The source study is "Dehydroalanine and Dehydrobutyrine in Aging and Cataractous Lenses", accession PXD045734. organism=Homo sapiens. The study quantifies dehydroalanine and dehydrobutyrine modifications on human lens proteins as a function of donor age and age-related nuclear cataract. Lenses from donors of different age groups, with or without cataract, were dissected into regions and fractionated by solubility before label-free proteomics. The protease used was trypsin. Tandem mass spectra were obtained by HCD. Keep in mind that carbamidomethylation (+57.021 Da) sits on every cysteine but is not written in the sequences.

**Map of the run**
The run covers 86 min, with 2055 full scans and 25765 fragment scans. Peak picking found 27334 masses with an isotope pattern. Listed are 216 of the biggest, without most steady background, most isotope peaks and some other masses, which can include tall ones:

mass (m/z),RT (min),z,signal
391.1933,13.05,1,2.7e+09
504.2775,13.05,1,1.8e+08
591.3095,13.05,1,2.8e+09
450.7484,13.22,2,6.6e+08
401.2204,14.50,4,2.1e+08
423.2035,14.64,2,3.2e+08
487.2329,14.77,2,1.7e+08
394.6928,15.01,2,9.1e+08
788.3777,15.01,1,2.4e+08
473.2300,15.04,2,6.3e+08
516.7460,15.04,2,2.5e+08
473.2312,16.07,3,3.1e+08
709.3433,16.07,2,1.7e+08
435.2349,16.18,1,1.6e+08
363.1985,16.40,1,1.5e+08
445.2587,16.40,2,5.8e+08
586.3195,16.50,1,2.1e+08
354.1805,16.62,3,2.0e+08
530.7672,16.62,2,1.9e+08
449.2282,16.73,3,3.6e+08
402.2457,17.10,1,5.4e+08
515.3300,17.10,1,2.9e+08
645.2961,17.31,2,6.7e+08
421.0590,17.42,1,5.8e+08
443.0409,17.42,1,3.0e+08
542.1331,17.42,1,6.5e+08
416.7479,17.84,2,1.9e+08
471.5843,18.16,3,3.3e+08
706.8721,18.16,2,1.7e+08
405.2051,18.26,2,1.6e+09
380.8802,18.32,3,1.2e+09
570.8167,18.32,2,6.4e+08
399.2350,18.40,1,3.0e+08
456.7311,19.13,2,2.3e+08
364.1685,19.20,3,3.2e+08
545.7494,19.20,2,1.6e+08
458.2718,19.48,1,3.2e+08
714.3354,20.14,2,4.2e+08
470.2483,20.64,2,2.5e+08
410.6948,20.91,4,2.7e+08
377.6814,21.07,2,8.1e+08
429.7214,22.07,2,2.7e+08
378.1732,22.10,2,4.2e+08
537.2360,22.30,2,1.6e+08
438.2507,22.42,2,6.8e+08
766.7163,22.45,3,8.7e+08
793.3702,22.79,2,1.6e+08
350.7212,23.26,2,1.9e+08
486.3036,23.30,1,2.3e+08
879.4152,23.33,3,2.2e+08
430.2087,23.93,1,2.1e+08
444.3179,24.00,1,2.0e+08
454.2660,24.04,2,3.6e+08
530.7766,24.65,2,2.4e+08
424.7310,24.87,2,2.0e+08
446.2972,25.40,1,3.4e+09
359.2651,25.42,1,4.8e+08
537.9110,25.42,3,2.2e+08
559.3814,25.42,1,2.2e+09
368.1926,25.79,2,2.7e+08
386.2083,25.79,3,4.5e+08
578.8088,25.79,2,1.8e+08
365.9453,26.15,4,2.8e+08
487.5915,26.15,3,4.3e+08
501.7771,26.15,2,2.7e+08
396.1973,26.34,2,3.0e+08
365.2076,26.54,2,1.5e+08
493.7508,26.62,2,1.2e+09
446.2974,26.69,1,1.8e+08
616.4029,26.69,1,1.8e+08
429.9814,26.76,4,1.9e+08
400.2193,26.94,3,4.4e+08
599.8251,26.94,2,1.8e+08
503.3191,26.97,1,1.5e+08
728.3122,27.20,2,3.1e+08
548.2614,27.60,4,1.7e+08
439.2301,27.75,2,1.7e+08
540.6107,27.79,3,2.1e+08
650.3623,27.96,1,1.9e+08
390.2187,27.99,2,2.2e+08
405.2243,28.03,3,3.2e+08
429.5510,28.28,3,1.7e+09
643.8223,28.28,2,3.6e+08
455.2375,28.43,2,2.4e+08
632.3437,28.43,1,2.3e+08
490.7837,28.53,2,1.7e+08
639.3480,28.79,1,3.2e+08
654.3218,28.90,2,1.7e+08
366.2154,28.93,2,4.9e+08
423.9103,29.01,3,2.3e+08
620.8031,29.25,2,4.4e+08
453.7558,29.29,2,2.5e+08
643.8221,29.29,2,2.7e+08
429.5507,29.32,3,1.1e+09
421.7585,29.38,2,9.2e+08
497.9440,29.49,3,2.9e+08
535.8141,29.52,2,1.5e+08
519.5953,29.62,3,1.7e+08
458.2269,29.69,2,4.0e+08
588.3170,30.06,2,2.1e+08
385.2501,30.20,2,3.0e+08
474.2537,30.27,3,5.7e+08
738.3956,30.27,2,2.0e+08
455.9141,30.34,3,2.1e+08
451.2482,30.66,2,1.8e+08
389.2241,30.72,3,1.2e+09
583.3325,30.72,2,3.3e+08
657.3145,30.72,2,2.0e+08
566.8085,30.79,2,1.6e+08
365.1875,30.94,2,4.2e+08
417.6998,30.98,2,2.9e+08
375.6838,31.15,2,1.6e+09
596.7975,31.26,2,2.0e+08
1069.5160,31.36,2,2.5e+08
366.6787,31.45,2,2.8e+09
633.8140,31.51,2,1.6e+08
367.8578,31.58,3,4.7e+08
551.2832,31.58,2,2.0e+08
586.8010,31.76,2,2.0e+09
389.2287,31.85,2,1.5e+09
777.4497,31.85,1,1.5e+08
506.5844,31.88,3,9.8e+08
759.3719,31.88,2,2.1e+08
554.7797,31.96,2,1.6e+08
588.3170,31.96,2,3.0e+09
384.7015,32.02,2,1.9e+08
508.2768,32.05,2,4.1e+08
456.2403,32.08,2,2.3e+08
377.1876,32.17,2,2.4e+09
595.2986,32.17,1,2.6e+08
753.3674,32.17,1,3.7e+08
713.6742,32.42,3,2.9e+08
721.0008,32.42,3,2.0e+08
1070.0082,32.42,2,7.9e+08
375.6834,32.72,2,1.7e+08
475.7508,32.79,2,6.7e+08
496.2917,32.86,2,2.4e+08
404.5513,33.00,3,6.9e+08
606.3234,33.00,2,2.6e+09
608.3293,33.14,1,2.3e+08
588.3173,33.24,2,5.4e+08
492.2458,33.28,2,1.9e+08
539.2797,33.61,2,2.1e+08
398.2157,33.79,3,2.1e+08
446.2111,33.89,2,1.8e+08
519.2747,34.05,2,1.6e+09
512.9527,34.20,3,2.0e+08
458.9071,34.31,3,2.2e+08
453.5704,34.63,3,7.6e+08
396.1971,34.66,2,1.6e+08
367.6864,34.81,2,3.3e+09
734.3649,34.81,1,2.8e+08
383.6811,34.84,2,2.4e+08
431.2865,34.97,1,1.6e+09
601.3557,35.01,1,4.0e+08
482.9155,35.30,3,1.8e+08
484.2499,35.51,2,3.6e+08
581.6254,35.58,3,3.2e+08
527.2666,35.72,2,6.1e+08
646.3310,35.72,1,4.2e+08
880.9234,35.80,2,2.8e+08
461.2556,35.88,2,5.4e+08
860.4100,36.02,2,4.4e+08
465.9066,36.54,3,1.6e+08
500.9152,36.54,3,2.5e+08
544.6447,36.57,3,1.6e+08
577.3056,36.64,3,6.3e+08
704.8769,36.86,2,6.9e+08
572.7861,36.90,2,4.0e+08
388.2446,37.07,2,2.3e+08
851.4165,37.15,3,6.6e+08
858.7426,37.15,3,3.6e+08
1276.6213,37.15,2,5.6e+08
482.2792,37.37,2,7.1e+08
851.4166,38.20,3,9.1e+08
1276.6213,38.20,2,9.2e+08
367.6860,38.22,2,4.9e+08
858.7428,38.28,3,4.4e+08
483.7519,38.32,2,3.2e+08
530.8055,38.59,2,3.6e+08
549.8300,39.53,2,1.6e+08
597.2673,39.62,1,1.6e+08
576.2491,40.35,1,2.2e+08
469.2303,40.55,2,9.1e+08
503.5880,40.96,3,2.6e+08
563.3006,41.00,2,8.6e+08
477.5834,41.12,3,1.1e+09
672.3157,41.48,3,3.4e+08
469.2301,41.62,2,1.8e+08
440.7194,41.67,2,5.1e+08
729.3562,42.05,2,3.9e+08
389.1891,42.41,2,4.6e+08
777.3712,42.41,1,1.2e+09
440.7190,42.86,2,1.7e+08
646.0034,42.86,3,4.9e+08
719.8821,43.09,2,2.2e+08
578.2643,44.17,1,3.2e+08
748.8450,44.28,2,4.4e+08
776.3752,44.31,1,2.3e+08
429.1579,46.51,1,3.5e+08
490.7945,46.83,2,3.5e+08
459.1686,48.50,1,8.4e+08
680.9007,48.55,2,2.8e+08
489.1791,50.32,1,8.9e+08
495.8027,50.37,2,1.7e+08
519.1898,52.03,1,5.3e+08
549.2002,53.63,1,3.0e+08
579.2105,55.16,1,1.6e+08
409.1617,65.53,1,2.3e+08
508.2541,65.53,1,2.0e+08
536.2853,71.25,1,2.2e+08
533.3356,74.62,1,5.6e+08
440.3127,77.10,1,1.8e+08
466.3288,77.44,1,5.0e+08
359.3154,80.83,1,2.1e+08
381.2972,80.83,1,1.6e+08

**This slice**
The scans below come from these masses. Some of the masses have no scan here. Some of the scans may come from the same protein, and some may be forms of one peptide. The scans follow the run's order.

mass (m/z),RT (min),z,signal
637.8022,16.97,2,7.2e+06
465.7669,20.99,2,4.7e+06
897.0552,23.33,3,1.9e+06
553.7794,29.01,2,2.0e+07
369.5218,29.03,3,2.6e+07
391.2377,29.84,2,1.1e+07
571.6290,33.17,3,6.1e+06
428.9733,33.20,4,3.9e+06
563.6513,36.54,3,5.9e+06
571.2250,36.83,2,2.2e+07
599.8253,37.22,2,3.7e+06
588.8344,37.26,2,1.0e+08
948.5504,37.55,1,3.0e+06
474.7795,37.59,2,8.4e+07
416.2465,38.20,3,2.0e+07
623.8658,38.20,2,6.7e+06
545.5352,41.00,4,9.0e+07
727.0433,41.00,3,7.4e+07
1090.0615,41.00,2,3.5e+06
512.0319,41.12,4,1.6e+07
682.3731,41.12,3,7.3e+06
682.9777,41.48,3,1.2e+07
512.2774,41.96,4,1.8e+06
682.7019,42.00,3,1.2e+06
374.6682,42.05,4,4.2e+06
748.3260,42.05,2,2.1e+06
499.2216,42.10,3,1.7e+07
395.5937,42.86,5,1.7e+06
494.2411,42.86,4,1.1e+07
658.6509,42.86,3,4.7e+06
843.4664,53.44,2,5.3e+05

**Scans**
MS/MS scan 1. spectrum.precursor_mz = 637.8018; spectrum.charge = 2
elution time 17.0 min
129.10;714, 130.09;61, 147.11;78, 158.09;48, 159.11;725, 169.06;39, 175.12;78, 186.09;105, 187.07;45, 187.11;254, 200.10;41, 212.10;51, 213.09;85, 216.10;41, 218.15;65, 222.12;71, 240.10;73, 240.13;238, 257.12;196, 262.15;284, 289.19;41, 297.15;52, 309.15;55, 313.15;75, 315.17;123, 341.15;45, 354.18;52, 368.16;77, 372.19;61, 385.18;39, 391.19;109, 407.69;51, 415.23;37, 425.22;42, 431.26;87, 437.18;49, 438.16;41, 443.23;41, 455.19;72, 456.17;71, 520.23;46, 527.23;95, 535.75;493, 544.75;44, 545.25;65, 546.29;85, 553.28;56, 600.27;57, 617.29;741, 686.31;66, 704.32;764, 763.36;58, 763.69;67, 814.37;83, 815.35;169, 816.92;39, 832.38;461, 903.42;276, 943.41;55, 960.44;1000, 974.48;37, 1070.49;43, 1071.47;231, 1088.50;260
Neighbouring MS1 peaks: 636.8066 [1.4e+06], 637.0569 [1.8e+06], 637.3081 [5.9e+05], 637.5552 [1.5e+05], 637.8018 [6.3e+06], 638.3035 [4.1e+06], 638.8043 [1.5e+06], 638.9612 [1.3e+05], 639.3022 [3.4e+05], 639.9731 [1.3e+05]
Peptide call: SVQGAQSPEESR
How sure: 0.99
Labelled peaks:
* 158.09 = y1-17
* 159.11 = a2
* 175.12 = y1
* 186.09 = internal QG
* 187.11 = b2
* 200.10 = internal AQ
* 216.10 = internal QS
* 257.12 = internal QGA
* 262.15 = y2
* 297.15 = b3-18
* 313.15 = internal QSP
* 315.17 = b3
* 354.18 = b4-18
* 372.19 = b4
* 385.18 = internal QGAQ
* 391.19 = y3
* 407.69 = y7-18^2
* 425.22 = b5-18
* 520.23 = y4
* 535.75 = y10-18^2
* 544.75 = y10^2
* 553.28 = b6-18
* 600.27 = y5-17
* 617.29 = y5
* 686.31 = y6-18
* 704.32 = y6
* 814.37 = y7-18
* 815.35 = y7-17
* 832.38 = y7
* 903.42 = y8
* 943.41 = y9-17
* 960.44 = y9
* 1070.49 = y10-18
* 1071.47 = y10-17
* 1088.50 = y10

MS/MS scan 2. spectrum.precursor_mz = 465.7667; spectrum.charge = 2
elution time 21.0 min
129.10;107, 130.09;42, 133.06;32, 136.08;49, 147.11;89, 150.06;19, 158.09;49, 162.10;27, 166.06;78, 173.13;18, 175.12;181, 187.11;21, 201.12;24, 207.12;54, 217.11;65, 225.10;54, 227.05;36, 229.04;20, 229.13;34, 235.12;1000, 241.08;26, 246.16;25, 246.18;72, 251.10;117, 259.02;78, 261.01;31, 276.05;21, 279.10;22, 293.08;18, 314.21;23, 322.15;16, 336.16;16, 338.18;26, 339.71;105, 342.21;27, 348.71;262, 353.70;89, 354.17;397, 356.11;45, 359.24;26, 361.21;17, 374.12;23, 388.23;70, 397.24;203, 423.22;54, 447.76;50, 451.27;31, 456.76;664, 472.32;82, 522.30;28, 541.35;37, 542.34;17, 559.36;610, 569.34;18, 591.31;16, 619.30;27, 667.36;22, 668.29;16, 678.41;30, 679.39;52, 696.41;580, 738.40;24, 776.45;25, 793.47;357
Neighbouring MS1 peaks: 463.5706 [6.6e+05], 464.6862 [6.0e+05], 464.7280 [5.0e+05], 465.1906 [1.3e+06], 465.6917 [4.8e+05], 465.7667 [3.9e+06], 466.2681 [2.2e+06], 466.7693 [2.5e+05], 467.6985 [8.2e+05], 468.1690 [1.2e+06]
Peptide call: HPHSLLAR
How sure: 0.99
Labelled peaks:
* 158.09 = y1-17
* 173.13 = internal SL-28
* 175.12 = y1
* 201.12 = internal SL
* 207.12 = a2
* 217.11 = b2-18
* 225.10 = internal HS
* 229.13 = y2-17
* 235.12 = b2
* 246.16 = y2
* 314.21 = internal SLL
* 322.15 = internal PHS
* 338.18 = internal HSL
* 339.71 = y6-18^2
* 342.21 = y3-17
* 348.71 = y6^2
* 354.17 = b3-18
* 359.24 = y3
* 388.23 = y7-18^2
* 397.24 = y7^2
* 451.27 = internal HSLL
* 456.76 = parent-18^2
* 472.32 = y4
* 541.35 = y5-18
* 559.36 = y5
* 678.41 = y6-18
* 679.39 = y6-17
* 696.41 = y6
* 738.40 = b7-18
* 793.47 = y7

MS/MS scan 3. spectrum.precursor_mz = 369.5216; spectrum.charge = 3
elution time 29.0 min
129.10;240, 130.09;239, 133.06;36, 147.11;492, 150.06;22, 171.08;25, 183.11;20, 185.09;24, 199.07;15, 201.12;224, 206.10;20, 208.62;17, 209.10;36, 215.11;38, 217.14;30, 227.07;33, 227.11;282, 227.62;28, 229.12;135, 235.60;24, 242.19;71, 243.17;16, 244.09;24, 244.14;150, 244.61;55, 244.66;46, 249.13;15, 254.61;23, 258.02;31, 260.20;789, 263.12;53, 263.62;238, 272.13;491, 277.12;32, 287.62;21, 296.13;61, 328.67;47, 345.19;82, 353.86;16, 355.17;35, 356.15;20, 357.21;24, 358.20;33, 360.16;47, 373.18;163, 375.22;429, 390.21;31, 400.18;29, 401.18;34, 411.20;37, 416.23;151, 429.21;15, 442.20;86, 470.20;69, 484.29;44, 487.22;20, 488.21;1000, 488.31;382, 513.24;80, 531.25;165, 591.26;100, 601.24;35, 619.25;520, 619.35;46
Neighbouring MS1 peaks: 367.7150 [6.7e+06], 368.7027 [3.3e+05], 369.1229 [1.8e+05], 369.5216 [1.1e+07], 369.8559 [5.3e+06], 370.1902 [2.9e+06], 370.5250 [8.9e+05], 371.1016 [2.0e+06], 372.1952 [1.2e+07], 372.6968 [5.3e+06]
Peptide call: SREDMIDIK
How sure: 0.99
Labelled peaks:
* 129.10 = y1-18
* 130.09 = y1-17
* 147.11 = y1
* 201.12 = internal ID-28
* 227.11 = b2-17
* 229.12 = internal ID
* 235.60 = b4-18^2
* 242.19 = y2-18
* 243.17 = y2-17
* 244.14 = b2
* 244.61 = b4^2
* 244.66 = y4^2
* 260.20 = y2
* 345.19 = a3
* 355.17 = b3-18
* 356.15 = b3-17
* 357.21 = y3-18
* 358.20 = y3-17
* 360.16 = internal DMI
* 373.18 = b3
* 375.22 = y3
* 401.18 = internal RED
* 470.20 = b4-18
* 488.21 = b4
* 488.31 = y4
* 591.26 = a5
* 601.24 = b5-18
* 619.25 = b5
* 619.35 = y5

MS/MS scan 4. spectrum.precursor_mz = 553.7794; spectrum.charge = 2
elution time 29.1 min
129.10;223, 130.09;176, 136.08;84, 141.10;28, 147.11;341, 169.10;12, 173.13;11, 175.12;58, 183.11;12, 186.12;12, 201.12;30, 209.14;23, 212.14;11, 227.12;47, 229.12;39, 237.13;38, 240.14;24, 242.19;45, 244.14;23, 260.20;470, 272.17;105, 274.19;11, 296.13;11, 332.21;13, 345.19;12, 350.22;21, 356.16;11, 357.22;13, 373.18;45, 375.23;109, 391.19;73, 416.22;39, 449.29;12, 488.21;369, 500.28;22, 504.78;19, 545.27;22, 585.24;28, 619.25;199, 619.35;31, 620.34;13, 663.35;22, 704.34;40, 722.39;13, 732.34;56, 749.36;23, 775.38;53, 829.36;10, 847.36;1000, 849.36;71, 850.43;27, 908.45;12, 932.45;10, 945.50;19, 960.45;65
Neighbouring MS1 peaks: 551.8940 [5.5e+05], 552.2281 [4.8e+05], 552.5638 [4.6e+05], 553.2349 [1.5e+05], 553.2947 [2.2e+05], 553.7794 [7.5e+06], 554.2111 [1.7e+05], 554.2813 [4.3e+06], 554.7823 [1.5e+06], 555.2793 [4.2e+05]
The same neutral mass as scan 3, in a different charge state and at about the same time. Recurring here: that scan's b2, b3, b4, b5, y1, y2 and y5.
Peptide call: SREDMIDIK
How sure: 0.99
Labelled peaks:
* 129.10 = y1-18
* 130.09 = y1-17
* 147.11 = y1
* 201.12 = internal ID-28
* 227.12 = b2-17
* 229.12 = internal ID
* 242.19 = y2-18
* 244.14 = b2
* 260.20 = y2
* 345.19 = a3
* 356.16 = b3-17
* 373.18 = b3
* 488.21 = b4
* 545.27 = parent-17^2
* 619.25 = b5
* 619.35 = y5
* 704.34 = a6
* 732.34 = b6
* 847.36 = b7
* 932.45 = a8
* 960.45 = b8

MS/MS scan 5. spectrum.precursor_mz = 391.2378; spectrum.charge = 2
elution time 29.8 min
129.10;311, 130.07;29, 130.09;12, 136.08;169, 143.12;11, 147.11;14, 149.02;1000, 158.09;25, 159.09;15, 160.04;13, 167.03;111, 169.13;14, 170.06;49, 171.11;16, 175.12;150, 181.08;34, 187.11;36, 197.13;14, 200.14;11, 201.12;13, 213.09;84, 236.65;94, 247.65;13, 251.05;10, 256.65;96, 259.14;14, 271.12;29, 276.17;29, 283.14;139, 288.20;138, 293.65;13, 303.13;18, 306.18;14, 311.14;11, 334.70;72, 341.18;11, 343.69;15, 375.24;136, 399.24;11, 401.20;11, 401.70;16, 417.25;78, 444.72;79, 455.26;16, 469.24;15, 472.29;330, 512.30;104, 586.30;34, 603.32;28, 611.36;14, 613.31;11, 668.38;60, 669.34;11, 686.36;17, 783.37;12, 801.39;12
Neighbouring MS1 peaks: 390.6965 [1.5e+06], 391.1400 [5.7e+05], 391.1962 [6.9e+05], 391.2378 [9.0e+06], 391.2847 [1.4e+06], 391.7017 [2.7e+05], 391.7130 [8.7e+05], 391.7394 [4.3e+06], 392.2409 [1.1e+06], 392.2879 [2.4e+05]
Peptide call: LGVHSLR
How sure: 0.99
Labelled peaks:
* 143.12 = a2
* 158.09 = y1-17
* 171.11 = b2
* 175.12 = y1
* 247.65 = y4-18^2
* 256.65 = y4^2
* 288.20 = y2
* 306.18 = y5^2
* 334.70 = y6^2
* 375.24 = y3
* 512.30 = y4
* 611.36 = y5
* 668.38 = y6

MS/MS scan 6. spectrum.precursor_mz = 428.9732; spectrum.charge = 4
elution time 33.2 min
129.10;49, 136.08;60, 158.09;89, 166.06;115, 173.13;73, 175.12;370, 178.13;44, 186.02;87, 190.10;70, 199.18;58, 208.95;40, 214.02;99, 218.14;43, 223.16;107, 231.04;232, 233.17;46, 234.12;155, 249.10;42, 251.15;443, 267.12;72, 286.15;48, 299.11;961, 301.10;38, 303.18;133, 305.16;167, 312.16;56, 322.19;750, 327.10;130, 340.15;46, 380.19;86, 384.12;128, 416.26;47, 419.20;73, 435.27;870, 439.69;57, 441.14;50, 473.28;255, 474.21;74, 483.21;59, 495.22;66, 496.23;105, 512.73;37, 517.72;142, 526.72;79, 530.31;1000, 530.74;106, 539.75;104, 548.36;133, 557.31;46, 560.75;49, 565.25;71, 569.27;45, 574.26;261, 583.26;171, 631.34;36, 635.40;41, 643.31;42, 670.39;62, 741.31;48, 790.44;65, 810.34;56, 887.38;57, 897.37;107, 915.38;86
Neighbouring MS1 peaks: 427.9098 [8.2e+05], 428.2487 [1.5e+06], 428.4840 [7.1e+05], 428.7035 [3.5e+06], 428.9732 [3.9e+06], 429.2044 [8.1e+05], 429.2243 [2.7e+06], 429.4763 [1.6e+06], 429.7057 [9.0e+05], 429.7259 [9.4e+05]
Peptide call: LHEDERGPGSSLIFR
How sure: 0.99
Labelled peaks:
* 158.09 = y1-17
* 175.12 = y1
* 218.14 = y3^2
* 223.16 = a2
* 251.15 = b2
* 286.15 = internal ER
* 305.16 = y2-17
* 322.19 = y2
* 380.19 = b3
* 419.20 = b7^2
* 435.27 = y3
* 495.22 = b4
* 496.23 = b9^2
* 530.74 = b10-18^2
* 539.75 = b10^2
* 548.36 = y4
* 574.26 = b11-18^2
* 583.26 = b11^2
* 635.40 = y5

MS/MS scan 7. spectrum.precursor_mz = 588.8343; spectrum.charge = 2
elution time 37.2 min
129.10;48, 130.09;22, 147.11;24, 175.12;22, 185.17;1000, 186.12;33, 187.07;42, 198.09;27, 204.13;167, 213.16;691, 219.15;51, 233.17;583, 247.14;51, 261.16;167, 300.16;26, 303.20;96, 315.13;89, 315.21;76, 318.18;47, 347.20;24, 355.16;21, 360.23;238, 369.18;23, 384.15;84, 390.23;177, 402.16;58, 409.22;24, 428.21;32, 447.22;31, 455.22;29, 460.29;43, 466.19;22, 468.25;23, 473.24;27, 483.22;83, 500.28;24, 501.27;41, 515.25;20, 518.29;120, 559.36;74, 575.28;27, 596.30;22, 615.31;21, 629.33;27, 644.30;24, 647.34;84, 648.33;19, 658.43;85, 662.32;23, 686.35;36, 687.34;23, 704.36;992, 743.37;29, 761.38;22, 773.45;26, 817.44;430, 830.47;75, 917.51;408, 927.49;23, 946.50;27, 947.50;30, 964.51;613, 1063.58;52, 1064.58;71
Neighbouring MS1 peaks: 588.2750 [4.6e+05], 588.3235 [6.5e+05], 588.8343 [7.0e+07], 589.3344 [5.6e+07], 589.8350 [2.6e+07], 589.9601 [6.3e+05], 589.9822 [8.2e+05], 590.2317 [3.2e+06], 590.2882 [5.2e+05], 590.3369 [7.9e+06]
Peptide call: LVFLGEQSVGK
How sure: 0.99
Labelled peaks:
* 129.10 = y1-18
* 130.09 = y1-17
* 147.11 = y1
* 185.17 = a2
* 186.12 = y2-18
* 187.07 = internal GE
* 204.13 = y2
* 213.16 = b2
* 219.15 = internal VF-28
* 247.14 = internal VF
* 300.16 = internal LGE
* 303.20 = y3
* 315.13 = internal GEQ
* 318.18 = internal FLG
* 360.23 = b3
* 390.23 = y4
* 402.16 = internal GEQS
* 409.22 = y8^2
* 500.28 = y5-18
* 501.27 = y5-17
* 518.29 = y5
* 629.33 = y6-18
* 647.34 = y6
* 686.35 = y7-18
* 687.34 = y7-17
* 704.36 = y7
* 817.44 = y8
* 946.50 = y9-18
* 947.50 = y9-18+i
* 964.51 = y9
* 1063.58 = y10
Likely interfering peptide: LFSGDVVLTAR (2+, m/z 589.33): y1 175.12, b2 261.16, y3 347.20, y4 460.29, y5 559.36, y6 658.43, y7 773.45, y8 830.47, y9 917.51, y10 1064.58

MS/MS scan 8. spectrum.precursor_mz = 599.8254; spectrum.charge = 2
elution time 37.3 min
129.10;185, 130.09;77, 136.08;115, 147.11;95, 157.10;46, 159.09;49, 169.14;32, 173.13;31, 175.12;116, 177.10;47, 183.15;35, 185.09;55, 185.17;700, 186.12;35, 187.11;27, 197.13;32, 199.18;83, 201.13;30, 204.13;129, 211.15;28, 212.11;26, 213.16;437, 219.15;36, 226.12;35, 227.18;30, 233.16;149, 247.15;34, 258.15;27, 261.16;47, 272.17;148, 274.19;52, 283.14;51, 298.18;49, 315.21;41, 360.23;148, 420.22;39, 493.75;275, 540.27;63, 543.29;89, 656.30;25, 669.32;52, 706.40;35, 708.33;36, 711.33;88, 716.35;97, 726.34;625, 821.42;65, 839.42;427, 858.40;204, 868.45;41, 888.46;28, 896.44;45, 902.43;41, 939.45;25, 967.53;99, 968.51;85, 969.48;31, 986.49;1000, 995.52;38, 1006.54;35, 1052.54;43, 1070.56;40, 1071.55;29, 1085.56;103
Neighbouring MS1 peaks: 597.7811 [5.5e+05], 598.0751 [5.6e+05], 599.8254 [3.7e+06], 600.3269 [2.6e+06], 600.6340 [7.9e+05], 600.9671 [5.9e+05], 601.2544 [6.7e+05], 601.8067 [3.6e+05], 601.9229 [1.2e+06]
Compared with scan 7, this peptide measures about 21.98 Da heavier. Recurring here: scan 7's b2, b3, y1 and y2. Shifted by that mass, divided by the ion's charge: scan 7's y6 to 669.32, y7 to 726.34, y8 to 839.42, y8^2 to 420.22, y9 to 986.49.
Peptide call: LVFLGEQSVGK with a sodium ion in place of a proton (+21.982 Da) (unlocalised)
How sure: 0.90
Labelled peaks:
* 129.10 = y1-18
* 130.09 = y1-17
* 147.11 = y1
* 157.10 = internal VG
* 185.17 = a2
* 186.12 = y2-18
* 187.11 = y2-17
* 204.13 = y2
* 213.16 = b2
* 219.15 = internal VF-28
* 233.16 = internal FL-28
* 247.15 = internal VF
* 261.16 = internal FL
* 360.23 = b3
* 420.22 = y8^2
* 493.75 = y9^2
* 543.29 = y10^2
* 669.32 = y6
* 708.33 = y7-18
* 726.34 = y7
* 821.42 = y8-18
* 839.42 = y8
* 868.45 = a8
* 896.44 = b8
* 967.53 = a9
* 986.49 = y9
* 995.52 = b9
* 1052.54 = b10
* 1085.56 = y10

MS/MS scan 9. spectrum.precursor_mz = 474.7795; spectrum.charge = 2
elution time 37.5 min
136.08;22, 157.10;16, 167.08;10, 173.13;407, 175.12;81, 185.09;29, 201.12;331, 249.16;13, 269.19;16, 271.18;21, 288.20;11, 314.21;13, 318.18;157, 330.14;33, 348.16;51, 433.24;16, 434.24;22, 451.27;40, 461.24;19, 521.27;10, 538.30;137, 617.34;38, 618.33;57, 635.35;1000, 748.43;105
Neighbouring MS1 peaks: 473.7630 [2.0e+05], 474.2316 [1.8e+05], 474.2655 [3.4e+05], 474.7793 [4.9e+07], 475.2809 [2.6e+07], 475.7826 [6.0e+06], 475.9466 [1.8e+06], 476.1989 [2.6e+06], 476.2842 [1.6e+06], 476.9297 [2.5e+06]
Peptide call: SLIPSYIR
How sure: 0.99
Labelled peaks:
* 136.08 = Imm-Y
* 157.10 = internal PS-28
* 167.08 = internal PS-18
* 173.13 = a2
* 175.12 = y1
* 185.09 = internal PS
* 201.12 = b2
* 271.18 = y2-17
* 288.20 = y2
* 314.21 = b3
* 318.18 = y5^2
* 330.14 = internal PSY-18
* 348.16 = internal PSY
* 434.24 = y3-17
* 451.27 = y3
* 461.24 = internal IPSY
* 521.27 = y4-17
* 538.30 = y4
* 617.34 = y5-18
* 618.33 = y5-17
* 635.35 = y5
* 748.43 = y6

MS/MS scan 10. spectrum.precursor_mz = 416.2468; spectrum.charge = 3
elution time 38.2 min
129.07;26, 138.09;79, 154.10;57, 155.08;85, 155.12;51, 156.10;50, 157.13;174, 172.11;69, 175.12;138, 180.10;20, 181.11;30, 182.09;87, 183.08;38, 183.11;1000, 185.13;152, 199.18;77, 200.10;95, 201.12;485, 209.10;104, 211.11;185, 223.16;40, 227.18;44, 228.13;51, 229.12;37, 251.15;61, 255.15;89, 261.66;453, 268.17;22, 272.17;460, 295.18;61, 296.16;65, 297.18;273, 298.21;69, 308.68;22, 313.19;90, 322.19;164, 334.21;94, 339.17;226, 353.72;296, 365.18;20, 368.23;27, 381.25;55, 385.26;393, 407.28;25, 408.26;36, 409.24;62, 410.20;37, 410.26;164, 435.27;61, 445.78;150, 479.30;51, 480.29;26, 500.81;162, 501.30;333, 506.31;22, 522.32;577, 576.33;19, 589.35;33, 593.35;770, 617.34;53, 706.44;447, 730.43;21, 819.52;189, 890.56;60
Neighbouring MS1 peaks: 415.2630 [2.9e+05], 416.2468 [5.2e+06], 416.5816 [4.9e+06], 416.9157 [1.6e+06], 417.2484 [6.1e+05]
Peptide call: EVQALLAHLPR
How sure: 0.99
Labelled peaks:
* 157.13 = internal AL-28
* 172.11 = internal QA-28
* 175.12 = y1
* 181.11 = internal AH-28
* 185.13 = internal AL
* 199.18 = internal LL-28
* 200.10 = internal QA
* 201.12 = a2
* 209.10 = internal AH
* 211.11 = b2-18
* 223.16 = internal HL-28
* 227.18 = internal LL
* 228.13 = internal VQ
* 229.12 = b2
* 251.15 = internal HL
* 255.15 = y2-17
* 261.66 = y4^2
* 272.17 = y2
* 297.18 = y5^2
* 298.21 = internal ALL
* 313.19 = internal QAL
* 322.19 = internal LAH
* 339.17 = b3-18
* 353.72 = y6^2
* 368.23 = y3-17
* 385.26 = y3
* 410.20 = b4-18
* 410.26 = y7^2
* 435.27 = internal LLAH
* 445.78 = y8^2
* 501.30 = y9-17^2
* 522.32 = y4
* 576.33 = y5-17
* 593.35 = y5
* 706.44 = y6
* 819.52 = y7
* 890.56 = y8

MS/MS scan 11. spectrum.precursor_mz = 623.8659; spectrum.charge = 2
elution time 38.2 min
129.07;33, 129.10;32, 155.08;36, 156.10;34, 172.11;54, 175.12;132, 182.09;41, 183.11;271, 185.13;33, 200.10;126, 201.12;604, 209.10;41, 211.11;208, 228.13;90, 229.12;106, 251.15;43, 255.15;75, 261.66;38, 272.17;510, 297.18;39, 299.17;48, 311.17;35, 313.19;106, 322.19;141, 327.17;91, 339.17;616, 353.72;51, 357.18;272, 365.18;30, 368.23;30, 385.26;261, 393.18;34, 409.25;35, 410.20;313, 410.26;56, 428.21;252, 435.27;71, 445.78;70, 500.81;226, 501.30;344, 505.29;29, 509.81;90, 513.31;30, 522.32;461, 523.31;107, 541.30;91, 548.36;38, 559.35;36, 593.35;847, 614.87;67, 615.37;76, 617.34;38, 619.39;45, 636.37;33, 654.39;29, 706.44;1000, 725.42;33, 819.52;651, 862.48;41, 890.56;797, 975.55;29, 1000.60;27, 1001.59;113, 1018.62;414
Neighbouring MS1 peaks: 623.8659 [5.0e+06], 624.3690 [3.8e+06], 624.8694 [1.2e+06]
The same neutral mass as scan 10, at another charge and at about the same time. Shared peaks include that scan's y5, y5^2, y6, y6^2, y7, y7^2, y8 and y8^2.
Peptide call: EVQALLAHLPR
How sure: 0.99
Labelled peaks:
* 172.11 = internal QA-28
* 175.12 = y1
* 185.13 = internal AL
* 200.10 = internal QA
* 201.12 = a2
* 209.10 = internal AH
* 211.11 = b2-18
* 228.13 = internal VQ
* 229.12 = b2
* 251.15 = internal HL
* 255.15 = y2-17
* 272.17 = y2
* 297.18 = y5^2
* 299.17 = internal VQA
* 313.19 = internal QAL
* 322.19 = internal LAH
* 339.17 = b3-18
* 353.72 = y6^2
* 357.18 = b3
* 368.23 = y3-17
* 385.26 = y3
* 410.20 = b4-18
* 410.26 = y7^2
* 428.21 = b4
* 435.27 = internal LLAH
* 445.78 = y8^2
* 501.30 = y9-17^2
* 505.29 = y4-17
* 509.81 = y9^2
* 513.31 = a5
* 522.32 = y4
* 541.30 = b5
* 559.35 = y10^2
* 593.35 = y5
* 614.87 = parent-18^2
* 615.37 = parent-18^2+i
* 636.37 = b6-18
* 654.39 = b6
* 706.44 = y6
* 725.42 = b7
* 819.52 = y7
* 862.48 = b8
* 890.56 = y8
* 975.55 = b9
* 1001.59 = y9-17
* 1018.62 = y9

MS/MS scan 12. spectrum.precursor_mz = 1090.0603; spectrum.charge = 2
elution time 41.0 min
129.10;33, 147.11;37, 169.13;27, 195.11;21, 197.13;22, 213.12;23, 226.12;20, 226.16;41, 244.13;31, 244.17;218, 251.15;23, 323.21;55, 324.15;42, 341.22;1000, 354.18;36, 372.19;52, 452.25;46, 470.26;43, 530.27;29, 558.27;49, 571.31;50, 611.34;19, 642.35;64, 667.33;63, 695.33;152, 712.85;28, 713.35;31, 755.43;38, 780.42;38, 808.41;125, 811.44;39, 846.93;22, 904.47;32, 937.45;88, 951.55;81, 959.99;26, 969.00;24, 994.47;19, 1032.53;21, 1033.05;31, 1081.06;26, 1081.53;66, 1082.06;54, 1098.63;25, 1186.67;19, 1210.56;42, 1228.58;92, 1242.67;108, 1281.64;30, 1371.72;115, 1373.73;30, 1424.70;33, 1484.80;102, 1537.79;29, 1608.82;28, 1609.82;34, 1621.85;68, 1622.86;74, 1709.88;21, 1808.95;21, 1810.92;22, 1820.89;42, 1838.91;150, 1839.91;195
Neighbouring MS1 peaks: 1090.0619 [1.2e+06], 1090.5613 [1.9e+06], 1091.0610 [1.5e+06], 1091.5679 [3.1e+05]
Peptide call: DKQWHLEGSFPVLATEPPK
How sure: 0.99
Labelled peaks:
* 129.10 = y1-18
* 147.11 = y1
* 169.13 = internal PV-28
* 195.11 = internal PP
* 197.13 = internal PV
* 226.12 = b2-18
* 226.16 = y2-18
* 244.13 = b2
* 244.17 = y2
* 251.15 = internal HL
* 323.21 = y3-18
* 324.15 = internal WH
* 341.22 = y3
* 354.18 = b3-18
* 372.19 = b3
* 452.25 = y4-18
* 470.26 = y4
* 530.27 = a4
* 558.27 = b4
* 571.31 = y5
* 611.34 = internal PVLATE
* 642.35 = y6
* 667.33 = a5
* 695.33 = b5
* 712.85 = b12^2
* 713.35 = b12^2+i
* 755.43 = y7
* 780.42 = a6
* 808.41 = b6
* 811.44 = y15^2
* 846.93 = b15-17^2
* 904.47 = y16^2
* 937.45 = b7
* 951.55 = y9
* 959.99 = y17-17^2
* 994.47 = b8
* 1081.06 = parent-18^2
* 1098.63 = y10
* 1210.56 = b10-18
* 1228.58 = b10
* 1242.67 = y12
* 1371.72 = y13
* 1424.70 = b12
* 1484.80 = y14
* 1537.79 = b13
* 1608.82 = b14
* 1609.82 = b14+i
* 1621.85 = y15
* 1622.86 = y15+i
* 1709.88 = b15
* 1810.92 = a16
* 1820.89 = b16-18
* 1838.91 = b16
* 1839.91 = b16+i

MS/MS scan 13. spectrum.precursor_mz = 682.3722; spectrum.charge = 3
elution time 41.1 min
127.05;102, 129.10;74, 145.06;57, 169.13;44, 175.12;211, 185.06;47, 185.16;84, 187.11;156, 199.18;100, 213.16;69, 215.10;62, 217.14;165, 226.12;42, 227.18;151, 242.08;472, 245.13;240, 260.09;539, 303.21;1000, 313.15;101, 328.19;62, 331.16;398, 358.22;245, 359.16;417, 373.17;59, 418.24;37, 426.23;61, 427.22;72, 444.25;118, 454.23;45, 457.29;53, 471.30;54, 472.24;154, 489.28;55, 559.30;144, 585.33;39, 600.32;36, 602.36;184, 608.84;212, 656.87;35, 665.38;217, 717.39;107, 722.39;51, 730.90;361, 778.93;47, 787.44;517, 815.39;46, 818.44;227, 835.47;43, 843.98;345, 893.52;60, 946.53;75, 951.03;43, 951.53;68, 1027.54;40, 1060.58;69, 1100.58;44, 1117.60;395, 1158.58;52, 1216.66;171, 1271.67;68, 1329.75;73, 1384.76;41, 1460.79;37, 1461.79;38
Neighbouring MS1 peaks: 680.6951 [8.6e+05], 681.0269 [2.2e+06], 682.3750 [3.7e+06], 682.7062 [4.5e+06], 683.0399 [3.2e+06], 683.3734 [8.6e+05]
Peptide call: GSDVIIMLVGNKTDLADKR
How sure: 0.99
Labelled peaks:
* 127.05 = b2-18
* 145.06 = b2
* 175.12 = y1
* 185.16 = internal VI-28
* 187.11 = internal DV-28
* 199.18 = internal II-28
* 213.16 = internal VI
* 215.10 = internal DV
* 217.14 = internal IM-28
* 227.18 = internal II
* 242.08 = b3-18
* 245.13 = internal IM
* 260.09 = b3
* 303.21 = y2
* 328.19 = internal DVI
* 331.16 = a4
* 358.22 = internal IIM
* 359.16 = b4
* 418.24 = y3
* 444.25 = a5
* 454.23 = b5-18
* 457.29 = internal VIIM
* 471.30 = internal IIML
* 472.24 = b5
* 489.28 = y4
* 559.30 = y10^2
* 600.32 = y11-17^2
* 602.36 = y5
* 608.84 = y11^2
* 656.87 = y12-17^2
* 665.38 = y12^2
* 717.39 = y6
* 730.90 = y13^2
* 787.44 = y14^2
* 818.44 = y7
* 835.47 = y15-17^2
* 843.98 = y15^2
* 893.52 = y16^2
* 946.53 = y8
* 951.03 = y17^2
* 951.53 = y17^2+i
* 1060.58 = y9
* 1100.58 = y10-17
* 1117.60 = y10
* 1216.66 = y11
* 1329.75 = y12
* 1460.79 = y13
* 1461.79 = y13+i

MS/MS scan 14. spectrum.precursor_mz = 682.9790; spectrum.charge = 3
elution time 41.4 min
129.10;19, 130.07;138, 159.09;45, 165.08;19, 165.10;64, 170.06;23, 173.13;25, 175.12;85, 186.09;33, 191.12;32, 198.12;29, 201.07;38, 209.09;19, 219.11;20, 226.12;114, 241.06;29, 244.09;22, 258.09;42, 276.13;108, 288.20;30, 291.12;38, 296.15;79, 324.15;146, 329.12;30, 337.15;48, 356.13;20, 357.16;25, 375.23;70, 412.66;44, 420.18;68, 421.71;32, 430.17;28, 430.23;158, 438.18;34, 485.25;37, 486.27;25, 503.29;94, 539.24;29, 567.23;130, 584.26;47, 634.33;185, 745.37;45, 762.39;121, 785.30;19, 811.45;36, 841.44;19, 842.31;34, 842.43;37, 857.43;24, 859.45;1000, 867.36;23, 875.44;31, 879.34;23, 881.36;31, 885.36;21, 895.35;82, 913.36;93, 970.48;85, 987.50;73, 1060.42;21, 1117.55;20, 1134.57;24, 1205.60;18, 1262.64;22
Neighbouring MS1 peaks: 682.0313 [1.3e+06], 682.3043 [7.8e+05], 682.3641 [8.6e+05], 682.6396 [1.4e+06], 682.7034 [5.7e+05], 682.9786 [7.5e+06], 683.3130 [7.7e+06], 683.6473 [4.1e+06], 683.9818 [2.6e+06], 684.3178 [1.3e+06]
Peptide call: HWNEW[Dioxidation]GAFQPQMQSLR
How sure: 0.90
Labelled peaks:
* 159.09 = Imm-W
* 175.12 = y1
* 191.12 = internal AF-28
* 198.12 = internal QP-28
* 219.11 = internal AF
* 226.12 = internal QP
* 244.09 = internal NE
* 276.13 = internal FQ
* 288.20 = y2
* 296.15 = a2
* 324.15 = b2
* 357.16 = internal PQM
* 375.23 = y3
* 412.66 = b6-18^2
* 420.18 = b3-18
* 421.71 = y7-17^2
* 430.17 = internal WNE
* 430.23 = y7^2
* 485.25 = y8-18^2
* 486.27 = y4-17
* 503.29 = y4
* 567.23 = b4
* 634.33 = y5
* 745.37 = y6-17
* 762.39 = y6
* 785.30 = b5
* 841.44 = y7-18
* 842.31 = b6
* 859.45 = y7
* 885.36 = a7
* 895.35 = b7-18
* 913.36 = b7
* 970.48 = y8-17
* 987.50 = y8
* 1060.42 = b8
* 1117.55 = y9-17
* 1134.57 = y9
* 1205.60 = y10
* 1262.64 = y11

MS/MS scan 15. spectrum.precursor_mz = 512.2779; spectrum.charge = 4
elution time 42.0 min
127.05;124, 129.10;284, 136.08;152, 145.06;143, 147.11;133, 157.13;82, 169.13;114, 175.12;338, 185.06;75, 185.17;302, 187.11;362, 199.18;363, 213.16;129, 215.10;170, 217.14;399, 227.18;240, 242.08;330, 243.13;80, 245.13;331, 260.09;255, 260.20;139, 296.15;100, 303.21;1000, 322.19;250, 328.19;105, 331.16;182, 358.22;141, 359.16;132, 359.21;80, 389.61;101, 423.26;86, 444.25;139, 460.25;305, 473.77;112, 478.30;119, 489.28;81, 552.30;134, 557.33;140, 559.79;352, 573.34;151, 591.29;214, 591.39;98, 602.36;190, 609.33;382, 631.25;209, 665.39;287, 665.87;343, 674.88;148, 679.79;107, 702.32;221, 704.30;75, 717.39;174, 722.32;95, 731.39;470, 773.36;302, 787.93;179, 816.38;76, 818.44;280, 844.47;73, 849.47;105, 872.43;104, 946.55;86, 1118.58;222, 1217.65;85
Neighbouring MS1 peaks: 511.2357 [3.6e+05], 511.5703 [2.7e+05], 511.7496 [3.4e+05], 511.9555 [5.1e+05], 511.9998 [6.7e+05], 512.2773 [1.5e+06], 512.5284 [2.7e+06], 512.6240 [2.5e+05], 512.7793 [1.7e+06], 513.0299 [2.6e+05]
Compared with scan 13, the neutral mass is about 0.99 Da heavier. Recurring here: that scan's b3, b4, y1, y2, y4, y5, y6 and y7. Shifted by that mass, divided by the ion's charge: scan 13's y10 to 1118.58, y10^2 to 559.79, y11 to 1217.65, y11^2 to 609.33, y12^2 to 665.87.
Peptide call: GSDVIIMLVGN[Deamidated]KTDLADKR
How sure: 0.98
Labelled peaks:
* 127.05 = b2-18
* 145.06 = b2
* 175.12 = y1
* 185.17 = internal VI-28
* 187.11 = internal DV-28
* 199.18 = internal II-28
* 213.16 = internal VI
* 215.10 = internal DV
* 217.14 = internal IM-28
* 227.18 = internal II
* 242.08 = b3-18
* 245.13 = internal IM
* 260.09 = b3
* 303.21 = y2
* 328.19 = internal DVI
* 331.16 = a4
* 358.22 = internal IIM
* 359.16 = b4
* 444.25 = y12^3
* 473.77 = y8^2
* 489.28 = y4
* 559.79 = y10^2
* 602.36 = y5
* 609.33 = y11^2
* 665.87 = y12^2
* 717.39 = y6
* 731.39 = y13^2
* 787.93 = y14^2
* 818.44 = y7
* 844.47 = y15^2
* 1118.58 = y10
* 1217.65 = y11

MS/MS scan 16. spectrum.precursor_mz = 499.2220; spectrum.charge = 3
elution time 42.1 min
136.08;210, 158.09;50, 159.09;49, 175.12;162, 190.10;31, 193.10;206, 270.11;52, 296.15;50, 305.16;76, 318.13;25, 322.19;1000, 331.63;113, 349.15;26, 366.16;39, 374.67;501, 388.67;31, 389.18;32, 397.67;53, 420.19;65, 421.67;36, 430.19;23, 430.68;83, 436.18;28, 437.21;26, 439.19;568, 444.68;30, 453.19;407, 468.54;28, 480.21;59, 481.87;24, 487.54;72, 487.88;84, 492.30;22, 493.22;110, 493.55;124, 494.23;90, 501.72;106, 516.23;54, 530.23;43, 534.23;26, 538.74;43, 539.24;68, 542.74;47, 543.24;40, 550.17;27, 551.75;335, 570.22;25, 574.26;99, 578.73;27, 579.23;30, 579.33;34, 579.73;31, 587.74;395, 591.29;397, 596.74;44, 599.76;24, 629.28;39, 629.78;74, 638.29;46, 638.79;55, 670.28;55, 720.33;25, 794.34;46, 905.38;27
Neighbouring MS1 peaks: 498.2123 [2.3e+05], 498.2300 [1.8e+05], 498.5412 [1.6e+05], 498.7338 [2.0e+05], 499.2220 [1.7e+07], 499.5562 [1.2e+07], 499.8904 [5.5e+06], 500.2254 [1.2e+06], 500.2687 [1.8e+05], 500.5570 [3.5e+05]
Peptide call: GYQYLLEPGDFR with a calcium ion in place of two protons (+37.947 Da); the site is not settled
How sure: 0.90
Labelled peaks:
* 136.08 = Imm-Y
* 158.09 = y1-17
* 175.12 = y1
* 193.10 = a2
* 270.11 = internal PGD
* 296.15 = y5^2
* 305.16 = y2-17
* 322.19 = y2
* 349.15 = b3
* 420.19 = y3-17
* 436.18 = y7^2
* 437.21 = y3
* 480.21 = y11^3
* 493.22 = parent-18^3
* 493.55 = parent-17^3
* 494.23 = y4
* 574.26 = y9^2
* 591.29 = y5
* 629.28 = y10-18^2
* 629.78 = y10-17^2
* 638.29 = y10^2
* 638.79 = y10^2+i

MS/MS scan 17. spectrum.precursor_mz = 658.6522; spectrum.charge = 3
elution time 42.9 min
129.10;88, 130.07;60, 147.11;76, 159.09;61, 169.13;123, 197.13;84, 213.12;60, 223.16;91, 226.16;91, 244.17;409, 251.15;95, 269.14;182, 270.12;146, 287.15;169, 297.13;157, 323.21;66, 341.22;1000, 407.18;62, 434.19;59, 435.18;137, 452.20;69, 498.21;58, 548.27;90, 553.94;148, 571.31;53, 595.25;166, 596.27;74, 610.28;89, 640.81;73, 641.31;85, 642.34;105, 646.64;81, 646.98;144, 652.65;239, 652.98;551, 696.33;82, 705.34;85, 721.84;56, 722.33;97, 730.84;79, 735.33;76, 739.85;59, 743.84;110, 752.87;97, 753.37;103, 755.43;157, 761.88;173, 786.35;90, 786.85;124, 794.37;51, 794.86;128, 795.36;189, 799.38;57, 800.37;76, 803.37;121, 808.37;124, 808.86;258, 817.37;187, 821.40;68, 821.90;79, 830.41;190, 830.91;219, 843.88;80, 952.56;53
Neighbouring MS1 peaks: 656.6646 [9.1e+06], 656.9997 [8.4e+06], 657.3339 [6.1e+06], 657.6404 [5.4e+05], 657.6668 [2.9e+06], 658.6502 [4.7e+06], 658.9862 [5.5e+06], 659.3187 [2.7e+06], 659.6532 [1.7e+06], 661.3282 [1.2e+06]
Relative to scan 12, this peptide measures about 205.17 Da lighter. Recurring here: scan 12's y1, y2, y3, y5, y6 and y7.
Peptide call: QWHLEGSFPVLATEPPK and a calcium ion in place of two protons (+37.947 Da), position not fixed by the fragments
How sure: 0.90
Labelled peaks:
* 129.10 = y1-18
* 147.11 = y1
* 159.09 = Imm-W
* 169.13 = internal PV-28
* 197.13 = internal PV
* 223.16 = internal HL-28
* 226.16 = y2-18
* 244.17 = y2
* 251.15 = internal HL
* 287.15 = a2
* 297.13 = b2-18
* 323.21 = y3-18
* 341.22 = y3
* 434.19 = b3-18
* 435.18 = b3-17
* 452.20 = b3
* 548.27 = b4-17
* 553.94 = y15^3
* 571.31 = y5
* 642.34 = y6
* 652.65 = parent-18^3
* 652.98 = parent-17^3
* 696.33 = y13-18^2
* 705.34 = y13^2
* 743.84 = b13-18^2
* 752.87 = y14-18^2
* 753.37 = y14-17^2
* 755.43 = y7
* 761.88 = y14^2
* 808.86 = b14-17^2
* 817.37 = b14^2
* 821.40 = y15-18^2
* 821.90 = y15-17^2
* 830.41 = y15^2
* 830.91 = y15^2+i

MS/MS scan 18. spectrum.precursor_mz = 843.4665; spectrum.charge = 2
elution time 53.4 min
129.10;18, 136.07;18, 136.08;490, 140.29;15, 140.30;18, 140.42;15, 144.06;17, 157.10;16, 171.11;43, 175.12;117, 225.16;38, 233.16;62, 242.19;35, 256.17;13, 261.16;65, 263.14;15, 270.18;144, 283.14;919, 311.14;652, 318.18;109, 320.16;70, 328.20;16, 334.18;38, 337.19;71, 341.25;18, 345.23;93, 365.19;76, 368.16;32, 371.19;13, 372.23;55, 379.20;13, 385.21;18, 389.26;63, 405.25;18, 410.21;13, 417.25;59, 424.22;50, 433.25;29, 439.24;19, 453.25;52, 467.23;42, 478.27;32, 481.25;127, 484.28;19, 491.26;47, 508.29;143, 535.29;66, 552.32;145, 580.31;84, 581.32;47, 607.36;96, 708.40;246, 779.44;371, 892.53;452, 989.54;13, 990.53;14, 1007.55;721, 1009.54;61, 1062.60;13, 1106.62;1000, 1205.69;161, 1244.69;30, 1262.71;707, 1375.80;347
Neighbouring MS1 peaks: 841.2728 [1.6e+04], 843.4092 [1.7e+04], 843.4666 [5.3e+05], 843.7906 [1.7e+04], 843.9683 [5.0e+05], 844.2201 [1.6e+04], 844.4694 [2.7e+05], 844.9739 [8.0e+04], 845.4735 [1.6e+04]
Peptide call: YFLGVVDLATVYGLR
How sure: 0.99
Labelled peaks:
* 129.10 = internal GV-28
* 136.08 = Imm-Y
* 157.10 = internal GV
* 171.11 = internal LG
* 175.12 = y1
* 233.16 = internal FL-28
* 256.17 = internal GVV
* 261.16 = internal FL
* 263.14 = internal VY
* 270.18 = internal LGV
* 283.14 = a2
* 311.14 = b2
* 318.18 = internal FLG
* 320.16 = internal VYG
* 328.20 = y3-17
* 334.18 = internal YGL
* 345.23 = y3
* 371.19 = internal GVVD
* 417.25 = internal FLGV
* 424.22 = b3
* 433.25 = internal VYGL
* 453.25 = a4
* 481.25 = b4
* 491.26 = y4-17
* 508.29 = y4
* 552.32 = a5
* 580.31 = b5
* 607.36 = y5
* 708.40 = y6
* 779.44 = y7
* 892.53 = y8
* 989.54 = y9-18
* 990.53 = y9-17
* 1007.55 = y9
* 1106.62 = y10
* 1205.69 = y11
* 1244.69 = y12-18
* 1262.71 = y12
* 1375.80 = y13

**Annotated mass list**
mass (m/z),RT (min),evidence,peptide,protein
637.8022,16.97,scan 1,SVQGAQSPEESR,PIP5KL1
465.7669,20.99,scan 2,HPHSLLAR,PIP5KL1
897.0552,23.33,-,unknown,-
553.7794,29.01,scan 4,SREDMIDIK,RAB6A
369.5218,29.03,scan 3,SREDMIDIK,RAB6A
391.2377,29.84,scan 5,LGVHSLR,PIP5KL1
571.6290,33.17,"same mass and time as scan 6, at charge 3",LHEDERGPGSSLIFR,PIP5KL1
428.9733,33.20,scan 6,LHEDERGPGSSLIFR,PIP5KL1
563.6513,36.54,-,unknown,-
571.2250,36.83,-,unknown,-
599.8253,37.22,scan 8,LVFLGEQSVGK + a sodium ion in place of a proton (+21.982 Da) (site open),RAB6A (or a close relative)
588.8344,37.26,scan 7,LVFLGEQSVGK,RAB6A (or a close relative)
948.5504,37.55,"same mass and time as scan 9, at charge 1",SLIPSYIR,RAB6A (or a close relative)
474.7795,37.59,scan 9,SLIPSYIR,RAB6A (or a close relative)
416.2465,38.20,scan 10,EVQALLAHLPR,PIP5KL1
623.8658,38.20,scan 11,EVQALLAHLPR,PIP5KL1
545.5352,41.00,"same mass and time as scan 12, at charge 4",DKQWHLEGSFPVLATEPPK,CRYBB1
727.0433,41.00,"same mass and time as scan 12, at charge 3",DKQWHLEGSFPVLATEPPK,CRYBB1
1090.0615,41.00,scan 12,DKQWHLEGSFPVLATEPPK,CRYBB1
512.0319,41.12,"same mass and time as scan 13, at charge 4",GSDVIIMLVGNKTDLADKR,RAB6A (or a close relative)
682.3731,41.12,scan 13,GSDVIIMLVGNKTDLADKR,RAB6A (or a close relative)
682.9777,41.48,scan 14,HWNEW[Dioxidation]GAFQPQMQSLR,CRYBB1
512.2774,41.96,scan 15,GSDVIIMLVGN[Deamidated]KTDLADKR,RAB6A (or a close relative)
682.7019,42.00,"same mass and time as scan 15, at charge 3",GSDVIIMLVGN[Deamidated]KTDLADKR,RAB6A (or a close relative)
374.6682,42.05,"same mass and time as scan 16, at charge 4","GYQYLLEPGDFR plus a calcium ion in place of two protons (+37.947 Da), site not determined",CRYBB1
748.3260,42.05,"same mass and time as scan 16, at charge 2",GYQYLLEPGDFR with a calcium ion in place of two protons (+37.947 Da); the site is not settled,CRYBB1
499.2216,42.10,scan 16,"GYQYLLEPGDFR plus a calcium ion in place of two protons (+37.947 Da), site not determined",CRYBB1
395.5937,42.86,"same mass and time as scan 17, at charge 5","QWHLEGSFPVLATEPPK and a calcium ion in place of two protons (+37.947 Da), position not fixed by the fragments",CRYBB1
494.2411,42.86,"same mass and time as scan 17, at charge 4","QWHLEGSFPVLATEPPK and a calcium ion in place of two protons (+37.947 Da), position not fixed by the fragments",CRYBB1
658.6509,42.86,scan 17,QWHLEGSFPVLATEPPK with a calcium ion in place of two protons (+37.947 Da); the site is not settled,CRYBB1
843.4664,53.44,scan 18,YFLGVVDLATVYGLR,PIP5KL1

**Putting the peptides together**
- Scans 1, 2, 5, 6, 10, 11 and 18: 6 peptides of Phosphatidylinositol 4-phosphate 5-kinase-like protein 1 (PIP5KL1, Q5T9C9). These scans cover residues 159-169, 177-184, 186-192, 289-303, 307-318 and 342-356 of its 394 residues.
- Scans 3, 4, 7, 8, 9, 13 and 15: 4 peptides of Ras-related protein Rab-6A (RAB6A, P20340). These scans cover residues 16-26, 77-84, 116-134 and 184-192 of its 208 residues. 3 of the peptides could also come from a close relative.
- Scans 12, 14, 16 and 17: 4 peptides of Beta-crystallin B1 (CRYBB1, P53674). These scans cover residues 203-230 and 234-252 of its 252 residues.